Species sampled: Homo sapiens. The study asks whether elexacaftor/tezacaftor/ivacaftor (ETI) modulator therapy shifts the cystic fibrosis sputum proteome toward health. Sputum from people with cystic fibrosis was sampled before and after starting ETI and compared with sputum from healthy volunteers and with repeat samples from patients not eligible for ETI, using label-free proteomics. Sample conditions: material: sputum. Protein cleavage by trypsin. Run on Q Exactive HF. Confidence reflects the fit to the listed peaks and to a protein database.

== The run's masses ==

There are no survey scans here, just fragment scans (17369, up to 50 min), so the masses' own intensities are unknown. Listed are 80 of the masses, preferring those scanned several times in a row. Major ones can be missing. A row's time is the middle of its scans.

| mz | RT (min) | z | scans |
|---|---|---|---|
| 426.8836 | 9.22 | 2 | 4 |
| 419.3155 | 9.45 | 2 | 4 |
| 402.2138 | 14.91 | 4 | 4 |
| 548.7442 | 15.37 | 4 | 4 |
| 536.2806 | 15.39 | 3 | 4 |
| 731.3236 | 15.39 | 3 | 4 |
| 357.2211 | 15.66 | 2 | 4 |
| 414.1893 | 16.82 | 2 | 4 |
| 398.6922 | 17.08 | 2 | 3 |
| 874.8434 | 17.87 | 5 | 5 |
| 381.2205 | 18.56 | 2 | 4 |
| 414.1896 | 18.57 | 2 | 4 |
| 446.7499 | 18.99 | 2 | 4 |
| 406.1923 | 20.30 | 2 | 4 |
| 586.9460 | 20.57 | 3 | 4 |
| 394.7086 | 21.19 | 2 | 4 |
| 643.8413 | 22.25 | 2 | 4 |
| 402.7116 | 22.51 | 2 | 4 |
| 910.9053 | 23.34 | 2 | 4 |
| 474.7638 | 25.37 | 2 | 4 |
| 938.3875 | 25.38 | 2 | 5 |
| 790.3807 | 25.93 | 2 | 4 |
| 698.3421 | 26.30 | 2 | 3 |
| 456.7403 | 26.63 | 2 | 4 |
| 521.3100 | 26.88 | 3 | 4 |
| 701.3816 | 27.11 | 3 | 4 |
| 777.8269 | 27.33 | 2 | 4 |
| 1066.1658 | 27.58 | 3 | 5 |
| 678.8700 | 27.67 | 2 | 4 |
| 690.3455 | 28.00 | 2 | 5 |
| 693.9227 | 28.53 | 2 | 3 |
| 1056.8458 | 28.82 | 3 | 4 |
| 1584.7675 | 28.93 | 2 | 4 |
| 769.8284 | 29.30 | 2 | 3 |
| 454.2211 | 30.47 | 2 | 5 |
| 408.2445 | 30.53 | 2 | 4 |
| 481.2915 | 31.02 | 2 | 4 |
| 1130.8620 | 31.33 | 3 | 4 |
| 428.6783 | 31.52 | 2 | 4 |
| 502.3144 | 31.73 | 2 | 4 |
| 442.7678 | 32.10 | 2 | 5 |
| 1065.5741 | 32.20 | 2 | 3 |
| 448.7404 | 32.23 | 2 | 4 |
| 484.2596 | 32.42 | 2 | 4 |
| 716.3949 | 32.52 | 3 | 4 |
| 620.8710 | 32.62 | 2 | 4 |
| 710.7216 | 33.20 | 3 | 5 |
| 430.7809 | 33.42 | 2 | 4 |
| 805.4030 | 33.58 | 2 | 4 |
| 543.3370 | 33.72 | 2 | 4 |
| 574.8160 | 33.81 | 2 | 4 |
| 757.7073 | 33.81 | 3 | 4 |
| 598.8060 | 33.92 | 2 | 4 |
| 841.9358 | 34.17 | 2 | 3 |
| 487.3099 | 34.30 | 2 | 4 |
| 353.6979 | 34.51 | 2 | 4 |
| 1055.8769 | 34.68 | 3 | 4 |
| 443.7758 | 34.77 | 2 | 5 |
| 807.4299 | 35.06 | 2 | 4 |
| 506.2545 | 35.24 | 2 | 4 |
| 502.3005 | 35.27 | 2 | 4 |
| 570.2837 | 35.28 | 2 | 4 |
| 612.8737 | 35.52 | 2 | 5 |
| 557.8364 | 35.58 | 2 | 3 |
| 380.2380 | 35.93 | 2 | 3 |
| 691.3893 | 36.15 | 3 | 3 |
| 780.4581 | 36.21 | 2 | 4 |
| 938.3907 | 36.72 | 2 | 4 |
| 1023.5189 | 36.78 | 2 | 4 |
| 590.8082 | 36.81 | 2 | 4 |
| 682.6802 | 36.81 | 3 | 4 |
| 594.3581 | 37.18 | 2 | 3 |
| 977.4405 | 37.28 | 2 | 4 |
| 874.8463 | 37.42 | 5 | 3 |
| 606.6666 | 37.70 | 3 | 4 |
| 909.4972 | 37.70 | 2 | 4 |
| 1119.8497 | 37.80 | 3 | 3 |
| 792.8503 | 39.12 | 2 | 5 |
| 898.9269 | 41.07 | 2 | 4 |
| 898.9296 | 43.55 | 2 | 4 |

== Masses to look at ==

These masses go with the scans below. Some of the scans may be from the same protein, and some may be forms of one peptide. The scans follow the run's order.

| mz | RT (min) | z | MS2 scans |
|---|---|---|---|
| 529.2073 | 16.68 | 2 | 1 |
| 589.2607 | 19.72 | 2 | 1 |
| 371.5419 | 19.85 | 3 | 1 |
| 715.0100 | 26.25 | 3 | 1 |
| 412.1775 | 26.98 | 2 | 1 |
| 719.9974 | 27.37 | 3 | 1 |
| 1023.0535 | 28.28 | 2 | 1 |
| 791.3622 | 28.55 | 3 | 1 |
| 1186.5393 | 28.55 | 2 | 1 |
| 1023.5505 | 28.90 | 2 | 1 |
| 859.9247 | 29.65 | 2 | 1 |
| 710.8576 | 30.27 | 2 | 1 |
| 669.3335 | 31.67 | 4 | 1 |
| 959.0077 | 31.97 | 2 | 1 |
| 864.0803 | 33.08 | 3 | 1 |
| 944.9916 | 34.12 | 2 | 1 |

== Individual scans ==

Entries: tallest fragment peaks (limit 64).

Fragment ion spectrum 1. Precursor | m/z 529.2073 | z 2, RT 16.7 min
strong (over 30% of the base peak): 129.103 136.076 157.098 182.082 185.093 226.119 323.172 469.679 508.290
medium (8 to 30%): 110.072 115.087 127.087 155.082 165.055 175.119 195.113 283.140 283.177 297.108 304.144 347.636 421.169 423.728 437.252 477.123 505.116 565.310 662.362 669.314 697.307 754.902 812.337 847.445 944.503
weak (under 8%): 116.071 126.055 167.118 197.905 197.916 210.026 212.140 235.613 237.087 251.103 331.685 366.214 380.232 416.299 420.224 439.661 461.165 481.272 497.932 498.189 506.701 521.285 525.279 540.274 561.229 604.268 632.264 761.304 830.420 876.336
Interpreted peaks: y1 +Y at 182.082, y2 +D at 297.108, b2 +RM[Oxidation] at 304.144, b4 +PC[Carbamidomethyl] at 561.229, b5 +A at 632.264, b6 +E at 761.304, b7 +D at 876.336, b6-CH4SO at 697.307, b7-CH4SO at 812.337, a5 at 604.268, imm Y at 136.076
Peptide matches:
1. RM[Oxidation]PC[Carbamidomethyl]AEDY	80%
Source protein: Albumin (ALB, P02768), if the peptide is right

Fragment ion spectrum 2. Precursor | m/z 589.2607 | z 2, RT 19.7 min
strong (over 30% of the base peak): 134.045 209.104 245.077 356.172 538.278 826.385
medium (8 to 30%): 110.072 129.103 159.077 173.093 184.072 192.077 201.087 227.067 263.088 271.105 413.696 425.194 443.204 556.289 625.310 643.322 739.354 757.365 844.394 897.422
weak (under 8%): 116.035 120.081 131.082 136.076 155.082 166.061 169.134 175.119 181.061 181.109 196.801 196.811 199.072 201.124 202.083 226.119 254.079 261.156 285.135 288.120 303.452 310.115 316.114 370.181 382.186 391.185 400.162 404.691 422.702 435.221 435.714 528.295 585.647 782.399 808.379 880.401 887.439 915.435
Interpreted peaks: y1 +D at 134.045, y2 +E at 263.088, b2 +AH at 209.104, b3 +F at 356.172, b4 +S at 443.204, b5 +I at 556.289, b6 +S at 643.322, b7 +N at 757.365, b8 +S at 844.394, b8^2 at 422.702, b9 +A at 915.435, y1-H2O at 116.035, y2-H2O at 245.077, y3-H2O at 316.114, b4-H2O at 425.194, b5-H2O at 538.278, b6-H2O at 625.310, b7-H2O at 739.354, b7-H2O^2 at 370.181, b8-H2O at 826.385, b8-H2O^2 at 413.696, b9-H2O at 897.422, a2 at 181.109, a5 at 528.295, a9 at 887.439, internal-SA-CO at 131.082, internal-SA at 159.077, internal-AE-CO at 173.093, internal-SN-H2O at 184.072, internal-AE at 201.087, internal-SI at 201.124, internal-SN at 202.083, internal-HF at 285.135, internal-SAE at 288.120, imm H at 110.072, imm F at 120.081
Peptide matches:
1. AHFSISNSAED	99%
Source protein: Alpha-amylase 1A (AMY1A, P0DUB6) (or a close relative)

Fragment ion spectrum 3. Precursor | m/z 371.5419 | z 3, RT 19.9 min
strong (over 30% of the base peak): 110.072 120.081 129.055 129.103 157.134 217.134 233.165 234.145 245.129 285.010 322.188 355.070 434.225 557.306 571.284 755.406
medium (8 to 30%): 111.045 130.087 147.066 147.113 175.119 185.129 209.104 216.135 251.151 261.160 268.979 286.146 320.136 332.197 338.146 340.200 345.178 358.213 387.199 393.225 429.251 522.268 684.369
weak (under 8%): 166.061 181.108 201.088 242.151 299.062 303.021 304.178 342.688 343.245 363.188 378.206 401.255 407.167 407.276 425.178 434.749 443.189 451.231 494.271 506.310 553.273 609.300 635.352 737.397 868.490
Interpreted peaks: y1 +K at 147.113, y2 +S at 234.145, y3 +E at 363.188, y4 +A at 434.225, y5 +H at 571.284, y5^2 at 286.146, y6 +I at 684.369, y6^2 at 342.688, y7 +A at 755.406, y7^2 at 378.206, y8 +I at 868.490, y8^2 at 434.749, b2 +PF at 245.129, b3 +I at 358.213, b4 +A at 429.251, b6^2 +IH at 340.200, y1-H2O at 129.103, y1-NH3 at 130.087, y2-H2O at 216.135, y3-H2O at 345.178, y4-NH3^2 at 209.104, y5-H2O at 553.273, y7-H2O at 737.397, a2 at 217.134, a4 at 401.255, internal-IA-CO at 157.134, internal-IA at 185.129, internal-AE at 201.088, internal-FI-CO at 233.165, internal-IH at 251.151, internal-FI at 261.160, internal-HAE-H2O at 320.136, internal-AIH at 322.188, internal-FIA at 332.197, internal-HAE at 338.146, internal-AIHA at 393.225, internal-HAES at 425.178, internal-IHAE at 451.231, imm H at 110.072, imm F at 120.081
Peptide matches:
1. PFIAIHAESK	99%
Source protein: Alpha-amylase 1A (AMY1A, P0DUB6) (or a close relative)

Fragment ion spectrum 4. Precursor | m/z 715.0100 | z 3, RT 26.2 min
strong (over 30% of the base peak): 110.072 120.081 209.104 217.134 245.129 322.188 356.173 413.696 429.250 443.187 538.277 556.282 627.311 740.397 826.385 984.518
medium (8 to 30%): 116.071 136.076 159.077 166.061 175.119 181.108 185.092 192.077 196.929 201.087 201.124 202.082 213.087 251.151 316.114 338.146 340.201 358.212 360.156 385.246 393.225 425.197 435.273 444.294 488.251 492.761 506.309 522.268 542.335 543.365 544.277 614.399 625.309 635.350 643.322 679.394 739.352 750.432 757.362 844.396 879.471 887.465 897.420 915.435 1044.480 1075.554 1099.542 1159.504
Compared with scan 2, the neutral mass is about 965.50 Da heavier. Recurring here: that scan's b2, b3, b6, b7, b8 and b9. Moved by the same mass: scan 2's y1 to 1099.542 (y10 here).
Interpreted peaks: y4 at 443.187, y6 +AI at 627.311, y7 +I at 740.397, y8 +F at 887.465, y9 +P at 984.518, y9^2 at 492.761, y10 +D at 1099.542, b2 +AH at 209.104, b3 +F at 356.173, b6 +SIS at 643.322, b7 +N at 757.362, b8 +S at 844.396, b9 +A at 915.435, b10 +E at 1044.480, b11 +D at 1159.504, b4-H2O at 425.197, b5-H2O at 538.277, b6-H2O at 625.309, b7-H2O at 739.352, b8-H2O at 826.385, b8-H2O^2 at 413.696, b9-H2O at 897.420, a2 at 181.108, internal-SA at 159.077, internal-DP-CO at 185.092, internal-AE at 201.087, internal-SI at 201.124, internal-SN at 202.082, internal-DP at 213.087, internal-PF-CO at 217.134, internal-PF at 245.129, internal-IH at 251.151, internal-AED at 316.114, internal-AIH at 322.188, internal-HAE at 338.146, internal-PFI at 358.212, internal-DPF at 360.156, internal-AIHA at 393.225, internal-PFIA at 429.250, internal-IAIH at 435.273, internal-PFIAI at 542.335, internal-PFIAIH at 679.394, imm H at 110.072, imm F at 120.081
Peptide matches:
1. AHFSISNSAEDPFIAIHAES	99%
Source protein: Alpha-amylase 1A (AMY1A, P0DUB6) (or a close relative)

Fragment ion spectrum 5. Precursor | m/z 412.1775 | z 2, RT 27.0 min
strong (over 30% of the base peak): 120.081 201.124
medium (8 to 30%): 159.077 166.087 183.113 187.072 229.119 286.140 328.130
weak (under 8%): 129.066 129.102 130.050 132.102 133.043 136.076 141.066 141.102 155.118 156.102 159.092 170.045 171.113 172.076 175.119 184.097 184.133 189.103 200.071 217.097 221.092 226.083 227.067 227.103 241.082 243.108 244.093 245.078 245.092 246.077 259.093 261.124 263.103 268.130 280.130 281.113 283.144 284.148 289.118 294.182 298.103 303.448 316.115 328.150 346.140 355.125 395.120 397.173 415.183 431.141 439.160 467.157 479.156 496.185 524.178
Interpreted peaks: y1 +F at 166.087, y2 +N at 280.130, b2 +DL at 229.119, b3 +G at 286.140, b4 +E at 415.183, y2-NH3 at 263.103, b3-H2O at 268.130, b4-H2O at 397.173, a2 at 201.124, internal-GE-CO at 159.077, internal-LG at 171.113, internal-GE at 187.072, internal-EN-H2O at 226.083, internal-EE-H2O at 241.082, internal-EN at 244.093, internal-EE at 259.093, internal-GEE-H2O at 298.103, internal-GEE at 316.115, imm F at 120.081
Peptide matches:
1. DLGEENF	90%
Source protein: Albumin (ALB, P02768)

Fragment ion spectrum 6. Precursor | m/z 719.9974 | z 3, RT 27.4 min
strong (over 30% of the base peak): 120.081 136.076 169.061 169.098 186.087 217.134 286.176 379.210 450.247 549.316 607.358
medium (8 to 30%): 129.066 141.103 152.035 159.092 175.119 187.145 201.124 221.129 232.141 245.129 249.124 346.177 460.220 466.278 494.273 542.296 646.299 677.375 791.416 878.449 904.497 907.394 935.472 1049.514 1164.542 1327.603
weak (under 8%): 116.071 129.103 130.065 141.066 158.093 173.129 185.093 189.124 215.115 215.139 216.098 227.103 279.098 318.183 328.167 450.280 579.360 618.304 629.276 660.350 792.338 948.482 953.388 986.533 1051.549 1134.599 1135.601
Interpreted peaks: y1 +R at 175.119, y2 +G at 232.141, y3 +F at 379.210, y4 +A at 450.247, y5 +V at 549.316, y6 +Q at 677.375, y7 +N at 791.416, y8 +S at 878.449, y9 +G at 935.472, y10 +N at 1049.514, y11 +D at 1164.542, y12 +Y at 1327.603, b2 +GQ at 186.087, y2-NH3 at 215.115, y6-NH3 at 660.350, b2-NH3 at 169.061, a2 at 158.093, internal-TN at 216.098, internal-PF-CO at 217.134, internal-FT-CO at 221.129, internal-PF at 245.129, internal-FT at 249.124, internal-YD at 279.098, internal-VAF at 318.183, internal-PFT-H2O at 328.167, internal-PFT at 346.177, internal-PFTN at 460.220, internal-PFTNW at 646.299, imm F at 120.081, imm Y at 136.076, imm W at 159.092
Peptide matches:
1. GQPFTNWYDNGSNQVAFGR	99%
Source protein: Alpha-amylase 1A (AMY1A, P0DUB6) (or a close relative)

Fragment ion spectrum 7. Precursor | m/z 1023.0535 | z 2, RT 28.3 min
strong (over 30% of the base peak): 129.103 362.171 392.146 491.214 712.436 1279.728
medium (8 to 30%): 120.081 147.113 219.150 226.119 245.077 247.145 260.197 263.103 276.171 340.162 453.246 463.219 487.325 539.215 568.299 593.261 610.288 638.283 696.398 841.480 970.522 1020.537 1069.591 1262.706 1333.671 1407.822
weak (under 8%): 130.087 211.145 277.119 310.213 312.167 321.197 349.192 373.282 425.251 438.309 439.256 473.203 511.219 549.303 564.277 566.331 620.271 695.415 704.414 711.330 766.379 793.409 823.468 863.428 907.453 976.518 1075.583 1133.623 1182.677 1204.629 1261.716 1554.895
Interpreted peaks: y1 +K at 147.113, y2 +I at 260.197, y3 +L at 373.282, y4 +N at 487.325, y6 +PQ at 712.436, y7 +E at 841.480, y8 +E at 970.522, y9 +V at 1069.591, y10 +L at 1182.677, y11 +P at 1279.728, y12 +K at 1407.822, y12^2 at 704.414, y13 +F at 1554.895, b2 +VF at 247.145, b3 +D at 362.171, b4 +E at 491.214, b5 +F at 638.283, b6 +K at 766.379, b7 +P at 863.428, b8 +L at 976.518, b9 +V at 1075.583, b10 +E at 1204.629, b11 +E at 1333.671, y1-H2O at 129.103, y1-NH3 at 130.087, y6-NH3 at 695.415, y7-H2O at 823.468, y11-H2O at 1261.716, y11-NH3 at 1262.706, b4-H2O at 473.203, b5-H2O at 620.271, a2 at 219.150, a4 at 463.219, a5 at 610.288, internal-PL at 211.145, internal-PQ at 226.119, internal-DE at 245.077, internal-FD at 263.103, internal-FK at 276.171, internal-EF at 277.119, internal-PLV at 310.213, internal-PQN at 340.162, internal-FDE at 392.146, internal-KPLV at 438.309, internal-PLVE at 439.256, internal-PQNL at 453.246, internal-FDEF at 539.215, internal-PQNLI at 566.331, internal-PLVEE at 568.299, imm F at 120.081
Peptide matches:
1. VFDEFKPLVEEPQNLIK	99%
Source protein: Albumin (ALB, P02768)

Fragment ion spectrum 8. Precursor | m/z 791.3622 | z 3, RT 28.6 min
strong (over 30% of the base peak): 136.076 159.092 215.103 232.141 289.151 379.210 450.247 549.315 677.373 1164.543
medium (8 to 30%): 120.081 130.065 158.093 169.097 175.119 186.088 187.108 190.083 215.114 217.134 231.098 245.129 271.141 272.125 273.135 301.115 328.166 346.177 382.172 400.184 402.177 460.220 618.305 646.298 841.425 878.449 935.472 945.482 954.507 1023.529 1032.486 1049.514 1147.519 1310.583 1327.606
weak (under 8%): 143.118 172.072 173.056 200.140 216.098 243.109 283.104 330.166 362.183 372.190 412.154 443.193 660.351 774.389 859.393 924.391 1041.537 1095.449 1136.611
Relative to scan 6, the neutral mass is about 214.09 Da heavier. Shared peaks include that scan's y4, y5, y6, y8, y9, y10, y11 and y12. Shifted by that mass: that scan's b2 to 400.184 (b4 here).
Interpreted peaks: y1 +R at 175.119, y2 +G at 232.141, y3 +F at 379.210, y4 +A at 450.247, y5 +V at 549.315, y6 +Q at 677.373, y8 +SN at 878.449, y9 +G at 935.472, y10 +N at 1049.514, y11 +D at 1164.543, y12 +Y at 1327.606, b2 +VD at 215.103, b3 +G at 272.125, b4 +Q at 400.184, b8 at 859.393, y1-NH3 at 158.093, y2-NH3 at 215.114, y3-NH3 at 362.183, y6-NH3 at 660.351, y7-NH3 at 774.389, y10-NH3 at 1032.486, y11-NH3 at 1147.519, y12-NH3 at 1310.583, b4-H2O at 382.172, a2 at 187.108, a4 at 372.190, internal-NG at 172.072, internal-DG at 173.056, internal-GQ at 186.088, internal-TN at 216.098, internal-PF-CO at 217.134, internal-NQ at 243.109, internal-PF at 245.129, internal-DGQ at 301.115, internal-PFT-H2O at 328.166, internal-PFT at 346.177, internal-TNW at 402.177, internal-PFTN at 460.220, internal-PFTNW at 646.298, imm F at 120.081, imm Y at 136.076, imm W at 159.092
Peptide matches:
1. VDGQPFTNWYDNGSNQVAFGR	99%
Source protein: Alpha-amylase 1A (AMY1A, P0DUB6) (or a close relative)

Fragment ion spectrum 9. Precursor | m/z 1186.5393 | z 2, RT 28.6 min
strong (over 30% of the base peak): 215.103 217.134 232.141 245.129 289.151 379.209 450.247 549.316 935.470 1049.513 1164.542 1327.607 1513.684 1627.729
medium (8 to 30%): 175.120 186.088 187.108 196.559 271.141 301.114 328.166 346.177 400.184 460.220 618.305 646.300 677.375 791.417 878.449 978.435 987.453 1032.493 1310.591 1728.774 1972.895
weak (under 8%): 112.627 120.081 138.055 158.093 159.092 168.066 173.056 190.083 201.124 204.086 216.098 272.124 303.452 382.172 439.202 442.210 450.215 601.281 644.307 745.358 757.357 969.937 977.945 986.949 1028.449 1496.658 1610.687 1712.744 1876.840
The same neutral mass as scan 8, at another charge and at about the same time. The peaks in common include that scan's y4, y5, y6, y8, y9, y10, y11 and y12.
Interpreted peaks: y1 +R at 175.120, y2 +G at 232.141, y3 +F at 379.209, y4 +A at 450.247, y5 +V at 549.316, y6 +Q at 677.375, y7 +N at 791.417, y8 +S at 878.449, y9 +G at 935.470, y10 +N at 1049.513, y11 +D at 1164.542, y12 +Y at 1327.607, y13 +W at 1513.684, y14 +N at 1627.729, y15 +T at 1728.774, y17 +PF at 1972.895, y17^2 at 986.949, b2 +VD at 215.103, b3 +G at 272.124, b4 +Q at 400.184, b6 +PF at 644.307, b7 +T at 745.358, y1-NH3 at 158.093, y10-NH3 at 1032.493, y12-NH3 at 1310.591, y13-NH3 at 1496.658, y17-H2O^2 at 977.945, y17-NH3^2 at 978.435, b4-H2O at 382.172, b9-NH3 at 1028.449, a2 at 187.108, internal-DG at 173.056, internal-GQ at 186.088, internal-TN at 216.098, internal-PF-CO at 217.134, internal-PF at 245.129, internal-DGQ at 301.114, internal-PFT-H2O at 328.166, internal-PFT at 346.177, internal-PFTN at 460.220, internal-PFTNW at 646.300, imm F at 120.081, imm W at 159.092
Peptide matches:
1. VDGQPFTNWYDNGSNQVAFGR	99%
Source protein: Alpha-amylase 1A (AMY1A, P0DUB6) (or a close relative)

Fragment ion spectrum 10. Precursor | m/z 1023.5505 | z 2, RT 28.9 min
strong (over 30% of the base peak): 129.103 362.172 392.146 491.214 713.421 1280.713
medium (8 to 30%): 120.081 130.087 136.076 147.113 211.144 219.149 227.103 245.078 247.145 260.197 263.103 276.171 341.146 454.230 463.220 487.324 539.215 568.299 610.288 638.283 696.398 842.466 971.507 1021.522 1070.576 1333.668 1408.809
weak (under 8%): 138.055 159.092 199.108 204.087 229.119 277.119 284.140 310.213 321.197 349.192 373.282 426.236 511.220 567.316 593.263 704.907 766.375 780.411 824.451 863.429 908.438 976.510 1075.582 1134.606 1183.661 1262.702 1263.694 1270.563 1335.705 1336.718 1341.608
Compared with scan 7, this peptide measures about 0.99 Da heavier. Recurring here: scan 7's b7, b8, b9, b11, y1, y2, y3 and y4. Moved by the same mass: that scan's y6 to 713.421, y7 to 842.466, y8 to 971.507, y9 to 1070.576, y10 to 1183.661.
Interpreted peaks: y1 +K at 147.113, y2 +I at 260.197, y3 +L at 373.282, y4 +N at 487.324, y6 +PQ[Deamidated] at 713.421, y7 +E at 842.466, y8 +E at 971.507, y9 +V at 1070.576, y10 +L at 1183.661, y11 +P at 1280.713, y12 +K at 1408.809, y12^2 at 704.907, b2 +VF at 247.145, b3 +D at 362.172, b4 +E at 491.214, b5 +F at 638.283, b6 +K at 766.375, b7 +P at 863.429, b8 +L at 976.510, b9 +V at 1075.582, b11 +EE at 1333.668, y1-H2O at 129.103, y1-NH3 at 130.087, y6-NH3 at 696.398, y7-H2O at 824.451, y11-H2O at 1262.702, y11-NH3 at 1263.694, a2 at 219.149, a4 at 463.220, a5 at 610.288, internal-EP-CO at 199.108, internal-PL at 211.144, internal-EP at 227.103, internal-VE at 229.119, internal-DE at 245.078, internal-FD at 263.103, internal-FK at 276.171, internal-EF at 277.119, internal-PLV at 310.213, internal-PQ[Deamidated]N at 341.146, internal-FDE at 392.146, internal-PQ[Deamidated]NL at 454.230, internal-FDEF at 539.215, internal-PQ[Deamidated]NLI at 567.316, internal-PLVEE at 568.299, imm F at 120.081
Peptide matches:
1. VFDEFKPLVEEPQ[Deamidated]NLIK	80%
2. VFDEFKPLVEEPQN[Deamidated]LIK	5%
The site of the modification is ambiguous.
Source protein: Albumin (ALB, P02768)

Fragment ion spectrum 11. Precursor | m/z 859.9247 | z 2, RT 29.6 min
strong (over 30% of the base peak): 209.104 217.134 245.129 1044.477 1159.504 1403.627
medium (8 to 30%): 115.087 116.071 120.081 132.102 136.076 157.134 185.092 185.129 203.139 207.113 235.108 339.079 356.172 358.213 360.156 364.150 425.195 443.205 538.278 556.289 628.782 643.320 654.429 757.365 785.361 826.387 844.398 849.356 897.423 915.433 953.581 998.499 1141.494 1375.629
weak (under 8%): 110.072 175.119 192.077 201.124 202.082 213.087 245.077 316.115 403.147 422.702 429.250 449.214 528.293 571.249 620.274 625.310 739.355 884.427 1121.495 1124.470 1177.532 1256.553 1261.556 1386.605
Compared with scan 4, this peptide measures about 424.17 Da lighter. Recurring here: scan 4's b2, b3, b6, b7, b8, b9, b10 and b11. Moved by the same mass: that scan's y6 to 203.139 (y2 here).
Interpreted peaks: y1 +I at 132.102, y2 +A at 203.139, b2 +AH at 209.104, b3 +F at 356.172, b4 +S at 443.205, b5 +I at 556.289, b6 +S at 643.320, b7 +N at 757.365, b8 +S at 844.398, b8^2 at 422.702, b9 +A at 915.433, b10 +E at 1044.477, b11 +D at 1159.504, b12 +P at 1256.553, b12^2 at 628.782, b13 +F at 1403.627, y2-H2O at 185.129, b4-H2O at 425.195, b5-H2O at 538.278, b6-H2O at 625.310, b7-H2O at 739.355, b8-H2O at 826.387, b9-H2O at 897.423, b9-H2O^2 at 449.214, b11-H2O at 1141.494, b11-H2O^2 at 571.249, b12-NH3^2 at 620.274, b13-NH3 at 1386.605, a5 at 528.293, a13 at 1375.629, internal-DP-CO at 185.092, internal-SI at 201.124, internal-SN at 202.082, internal-FS-CO at 207.113, internal-DP at 213.087, internal-PF-CO at 217.134, internal-FS at 235.108, internal-ED at 245.077, internal-PF at 245.129, internal-AED at 316.115, internal-PFI at 358.213, internal-DPF at 360.156, internal-SAED at 403.147, internal-PFIA at 429.250, imm H at 110.072, imm F at 120.081
Peptide matches:
1. AHFSISNSAEDPFIAI	99%
Source protein: Alpha-amylase 1A (AMY1A, P0DUB6) (or a close relative)

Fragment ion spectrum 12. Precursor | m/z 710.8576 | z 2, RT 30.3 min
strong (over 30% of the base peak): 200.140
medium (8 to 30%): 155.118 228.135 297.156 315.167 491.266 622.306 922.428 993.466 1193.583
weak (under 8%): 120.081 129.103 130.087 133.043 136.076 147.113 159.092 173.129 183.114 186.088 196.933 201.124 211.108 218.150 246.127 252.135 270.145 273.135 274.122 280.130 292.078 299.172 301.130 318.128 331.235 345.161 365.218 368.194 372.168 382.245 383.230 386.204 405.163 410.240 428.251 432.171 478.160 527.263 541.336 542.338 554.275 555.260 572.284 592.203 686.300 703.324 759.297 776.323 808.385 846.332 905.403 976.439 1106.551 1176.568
Interpreted peaks: y1 +K at 147.113, y2 +A at 218.150, y3 +L at 331.235, y4 +C[Carbamidomethyl] at 491.266, y5 +M at 622.306, y6 +W at 808.385, y7 +N at 922.428, y8 +A at 993.466, y9 +L at 1106.551, y10 +S at 1193.583, b2 +[Carbamidomethyl]-GI at 228.135, b3 +S at 315.167, b4 +L at 428.251, y1-H2O at 129.103, y1-NH3 at 130.087, y2-NH3 at 201.124, y7-NH3 at 905.403, y8-NH3 at 976.439, b3-H2O at 297.156, b4-H2O at 410.240, a2 at 200.140, internal-AN at 186.088, internal-C[Carbamidomethyl]L-CO at 246.127, internal-NW-CO at 273.135, internal-C[Carbamidomethyl]L at 274.122, internal-MC[Carbamidomethyl] at 292.078, internal-LAN at 299.172, internal-NW at 301.130, internal-WM at 318.128, internal-C[Carbamidomethyl]LA at 345.161, internal-ANW at 372.168, internal-SLAN at 386.204, internal-MC[Carbamidomethyl]L at 405.163, internal-NWM at 432.171, internal-WMC[Carbamidomethyl] at 478.160, internal-NWMC[Carbamidomethyl] at 592.203, imm C(cam) at 133.043, imm W at 159.092
Peptide matches:
1. [Carbamidomethyl]-GISLANWMC[Carbamidomethyl]LAK	65%
Source protein: Lysozyme C (LYZ, P61626), if the peptide is right

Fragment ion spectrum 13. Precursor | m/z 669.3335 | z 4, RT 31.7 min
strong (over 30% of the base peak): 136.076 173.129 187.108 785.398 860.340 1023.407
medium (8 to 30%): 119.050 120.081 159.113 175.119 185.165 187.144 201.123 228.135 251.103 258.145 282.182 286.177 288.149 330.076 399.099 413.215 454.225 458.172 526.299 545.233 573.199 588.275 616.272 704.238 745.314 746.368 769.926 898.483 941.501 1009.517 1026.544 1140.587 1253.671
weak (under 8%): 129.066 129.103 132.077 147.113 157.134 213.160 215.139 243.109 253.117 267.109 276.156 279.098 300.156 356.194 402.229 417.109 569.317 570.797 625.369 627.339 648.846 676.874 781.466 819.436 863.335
Interpreted peaks: y1 +K at 147.113, y2 +E at 276.156, y3 +H at 413.215, y4 +L at 526.299, y5 +V at 625.369, y6 +C[Carbamidomethyl] at 785.398, y7 +L at 898.483, y8 +Q at 1026.544, y9 +N at 1140.587, y9^2 at 570.797, y10 +L at 1253.671, y10^2 at 627.339, y11^2 +V at 676.874, y13^2 +SV at 769.926, b2 +RM at 288.149, b4 +PC[Carbamidomethyl] at 545.233, b5 +A at 616.272, b6 +E at 745.314, b7 +D at 860.340, b8 +Y at 1023.407, y1-H2O at 129.103, y2-H2O at 258.145, y8-NH3 at 1009.517, a5 at 588.275, internal-SV-CO at 159.113, internal-LS-CO at 173.129, internal-VL-CO at 185.165, internal-SV at 187.108, internal-LS at 201.123, internal-VL at 213.160, internal-LN at 228.135, internal-NQ at 243.109, internal-DY-CO at 251.103, internal-HE at 267.109, internal-DY at 279.098, internal-SVV at 286.177, internal-LNQ at 356.194, internal-PC[Carbamidomethyl]AE at 458.172, internal-PC[Carbamidomethyl]AED at 573.199, imm Y at 136.076
Peptide matches:
1. RMPC[Carbamidomethyl]AEDYLSVVLNQLC[Carbamidomethyl]VLHEK	99%
Source protein: Albumin (ALB, P02768)

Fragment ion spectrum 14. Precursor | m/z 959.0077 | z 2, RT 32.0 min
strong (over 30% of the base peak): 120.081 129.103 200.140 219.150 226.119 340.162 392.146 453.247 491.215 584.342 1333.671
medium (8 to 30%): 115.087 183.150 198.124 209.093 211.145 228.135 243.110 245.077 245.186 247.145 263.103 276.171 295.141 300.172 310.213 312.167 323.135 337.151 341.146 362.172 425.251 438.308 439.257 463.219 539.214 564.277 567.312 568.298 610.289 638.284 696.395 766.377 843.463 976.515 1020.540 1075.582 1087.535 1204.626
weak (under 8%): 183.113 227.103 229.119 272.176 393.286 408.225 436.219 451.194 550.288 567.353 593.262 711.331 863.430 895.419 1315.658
Compared with scan 7, this peptide measures about 128.09 Da lighter. Shared peaks include that scan's b4, b5, b6, b7, b8, b9, b10 and b11. Shifted by that mass: scan 7's y3 to 245.186 (y2 here), y6 to 584.342 (y5 here).
Interpreted peaks: y2 +LI at 245.186, y5 +PQN at 584.342, b2 +VF at 247.145, b3 +D at 362.172, b4 +E at 491.215, b5 +F at 638.284, b6 +K at 766.377, b7 +P at 863.430, b8 +L at 976.515, b9 +V at 1075.582, b10 +E at 1204.626, b11 +E at 1333.671, y5-NH3 at 567.312, b11-H2O at 1315.658, a2 at 219.150, a4 at 463.219, a5 at 610.289, internal-PLV at 310.213, internal-PQN at 340.162, internal-FDE at 392.146, internal-KPLV at 438.308, internal-PLVE at 439.257, internal-PQNL at 453.247, internal-FDEF at 539.214, internal-PLVEE at 568.298, imm F at 120.081
Peptide matches:
1. VFDEFKPLVEEPQNLI	99%
Source protein: Albumin (ALB, P02768)

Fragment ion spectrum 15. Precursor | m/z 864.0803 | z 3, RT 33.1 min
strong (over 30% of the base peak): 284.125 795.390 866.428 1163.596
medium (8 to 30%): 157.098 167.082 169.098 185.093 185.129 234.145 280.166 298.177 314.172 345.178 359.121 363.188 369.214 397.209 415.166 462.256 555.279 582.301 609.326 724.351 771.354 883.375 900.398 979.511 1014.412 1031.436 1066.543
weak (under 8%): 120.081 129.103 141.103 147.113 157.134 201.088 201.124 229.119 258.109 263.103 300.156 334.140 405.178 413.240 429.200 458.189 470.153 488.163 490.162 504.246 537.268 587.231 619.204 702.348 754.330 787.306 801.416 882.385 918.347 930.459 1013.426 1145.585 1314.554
Interpreted peaks: y1 +K at 147.113, y2 +S at 234.145, y3 +E at 363.188, y4 +V at 462.256, y5 +F at 609.326, y6 +D at 724.351, y7 +A at 795.390, y8 +A at 866.428, y9 +L at 979.511, y10 +S at 1066.543, y11 +P at 1163.596, y11^2 at 582.301, b2 +IA at 185.129, b3 +E at 314.172, b4 +V at 413.240, b7 +END at 771.354, b8 +E at 900.398, b9 +M at 1031.436, b12 +PAD at 1314.554, y1-H2O at 129.103, y3-H2O at 345.178, y11-H2O at 1145.585, b7-NH3 at 754.330, b8-H2O at 882.385, b8-NH3 at 883.375, b9-H2O at 1013.426, b9-NH3 at 1014.412, a2 at 157.134, internal-PA-CO at 141.103, internal-PS-CO at 157.098, internal-PS-H2O at 167.082, internal-PA at 169.098, internal-PS at 185.093, internal-AE at 201.088, internal-SL at 201.124, internal-EV at 229.119, internal-AAD at 258.109, internal-DF at 263.103, internal-LPS-H2O at 280.166, internal-PAD at 284.125, internal-LPS at 298.177, internal-AEV at 300.156, internal-ADF at 334.140, internal-END at 359.121, internal-PSLA at 369.214, internal-PADL at 397.209, internal-AADF at 405.178, internal-MPAD at 415.166, internal-AEVE at 429.200, internal-VEND at 458.189, internal-ENDE at 488.163, internal-NDEM at 490.162, internal-PSLAAD at 555.279, imm F at 120.081
Peptide matches:
1. IAEVENDEMPADLPSLAADFVESK	99%
Source protein: Albumin (ALB, P02768)

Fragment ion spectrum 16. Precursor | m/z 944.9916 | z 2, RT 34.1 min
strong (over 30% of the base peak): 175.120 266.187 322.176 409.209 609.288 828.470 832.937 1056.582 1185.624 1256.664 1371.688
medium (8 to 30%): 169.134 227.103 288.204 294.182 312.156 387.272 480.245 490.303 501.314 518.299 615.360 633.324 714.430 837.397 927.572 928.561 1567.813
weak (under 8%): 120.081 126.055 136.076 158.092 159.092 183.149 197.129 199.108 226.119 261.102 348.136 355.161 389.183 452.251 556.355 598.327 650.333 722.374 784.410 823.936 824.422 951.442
Interpreted peaks: y1 +R at 175.120, y2 +L at 288.204, y3 +V at 387.272, y4 +N at 501.314, y5 +N at 615.360, y6 +V at 714.430, y7 +N at 828.470, y9 +LD at 1056.582, y10 +E at 1185.624, y11 +A at 1256.664, y12 +D at 1371.688, y14 +PV at 1567.813, y14^2 at 784.410, y15^2 +P at 832.937, b3 +[Gln->pyro-Glu]-QLP at 322.176, b5 +PV at 518.299, b6 +D at 633.324, y1-NH3 at 158.092, y5-NH3 at 598.327, y15-H2O^2 at 823.936, y15-NH3^2 at 824.422, a2 at 197.129, a3 at 294.182, a5 at 490.303, internal-PVD at 312.156, internal-PPVD at 409.209, internal-PPVDA at 480.245, internal-PPVDAE at 609.288
Peptide matches:
1. [Gln->pyro-Glu]-QLPPVDAELDNVNNVLR	99%
Source protein: Prominin-1 (PROM1, O43490)

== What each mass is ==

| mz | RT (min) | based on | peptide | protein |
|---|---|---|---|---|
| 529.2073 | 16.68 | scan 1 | RM[Oxidation]PC[Carbamidomethyl]AEDY (uncertain) | ALB, if the peptide is right |
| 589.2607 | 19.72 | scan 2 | AHFSISNSAED | AMY1A (or a close relative) |
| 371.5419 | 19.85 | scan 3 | PFIAIHAESK | AMY1A (or a close relative) |
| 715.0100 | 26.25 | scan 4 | AHFSISNSAEDPFIAIHAES | AMY1A (or a close relative) |
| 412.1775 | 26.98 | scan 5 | DLGEENF | ALB |
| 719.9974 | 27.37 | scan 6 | GQPFTNWYDNGSNQVAFGR | AMY1A (or a close relative) |
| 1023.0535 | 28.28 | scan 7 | VFDEFKPLVEEPQNLIK | ALB |
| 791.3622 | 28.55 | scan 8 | VDGQPFTNWYDNGSNQVAFGR | AMY1A (or a close relative) |
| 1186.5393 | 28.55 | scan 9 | VDGQPFTNWYDNGSNQVAFGR | AMY1A (or a close relative) |
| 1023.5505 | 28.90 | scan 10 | VFDEFKPLVEEPQ[Deamidated]NLIK (site uncertain) | ALB |
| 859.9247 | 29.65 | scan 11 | AHFSISNSAEDPFIAI | AMY1A (or a close relative) |
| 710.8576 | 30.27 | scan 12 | [Carbamidomethyl]-GISLANWMC[Carbamidomethyl]LAK (uncertain) | LYZ, if the peptide is right |
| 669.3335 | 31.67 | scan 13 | RMPC[Carbamidomethyl]AEDYLSVVLNQLC[Carbamidomethyl]VLHEK | ALB |
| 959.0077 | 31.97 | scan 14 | VFDEFKPLVEEPQNLI | ALB |
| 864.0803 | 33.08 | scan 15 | IAEVENDEMPADLPSLAADFVESK | ALB |
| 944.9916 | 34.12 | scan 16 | [Gln->pyro-Glu]-QLPPVDAELDNVNNVLR | PROM1 |

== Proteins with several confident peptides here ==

- Scans 2, 3, 4, 6, 8, 9 and 11: 6 peptides of Alpha-amylase 1A (AMY1A, P0DUB6). These scans cover residues 416-436 and 490-510 of its 511 residues. Each could also come from a close relative.
- Scans 5, 7, 10, 13, 14 and 15: 5 peptides of Albumin (ALB, P02768). These scans cover residues 37-43, 314-337, 397-413 and 469-490 of its 609 residues. Scan 1 may belong here too.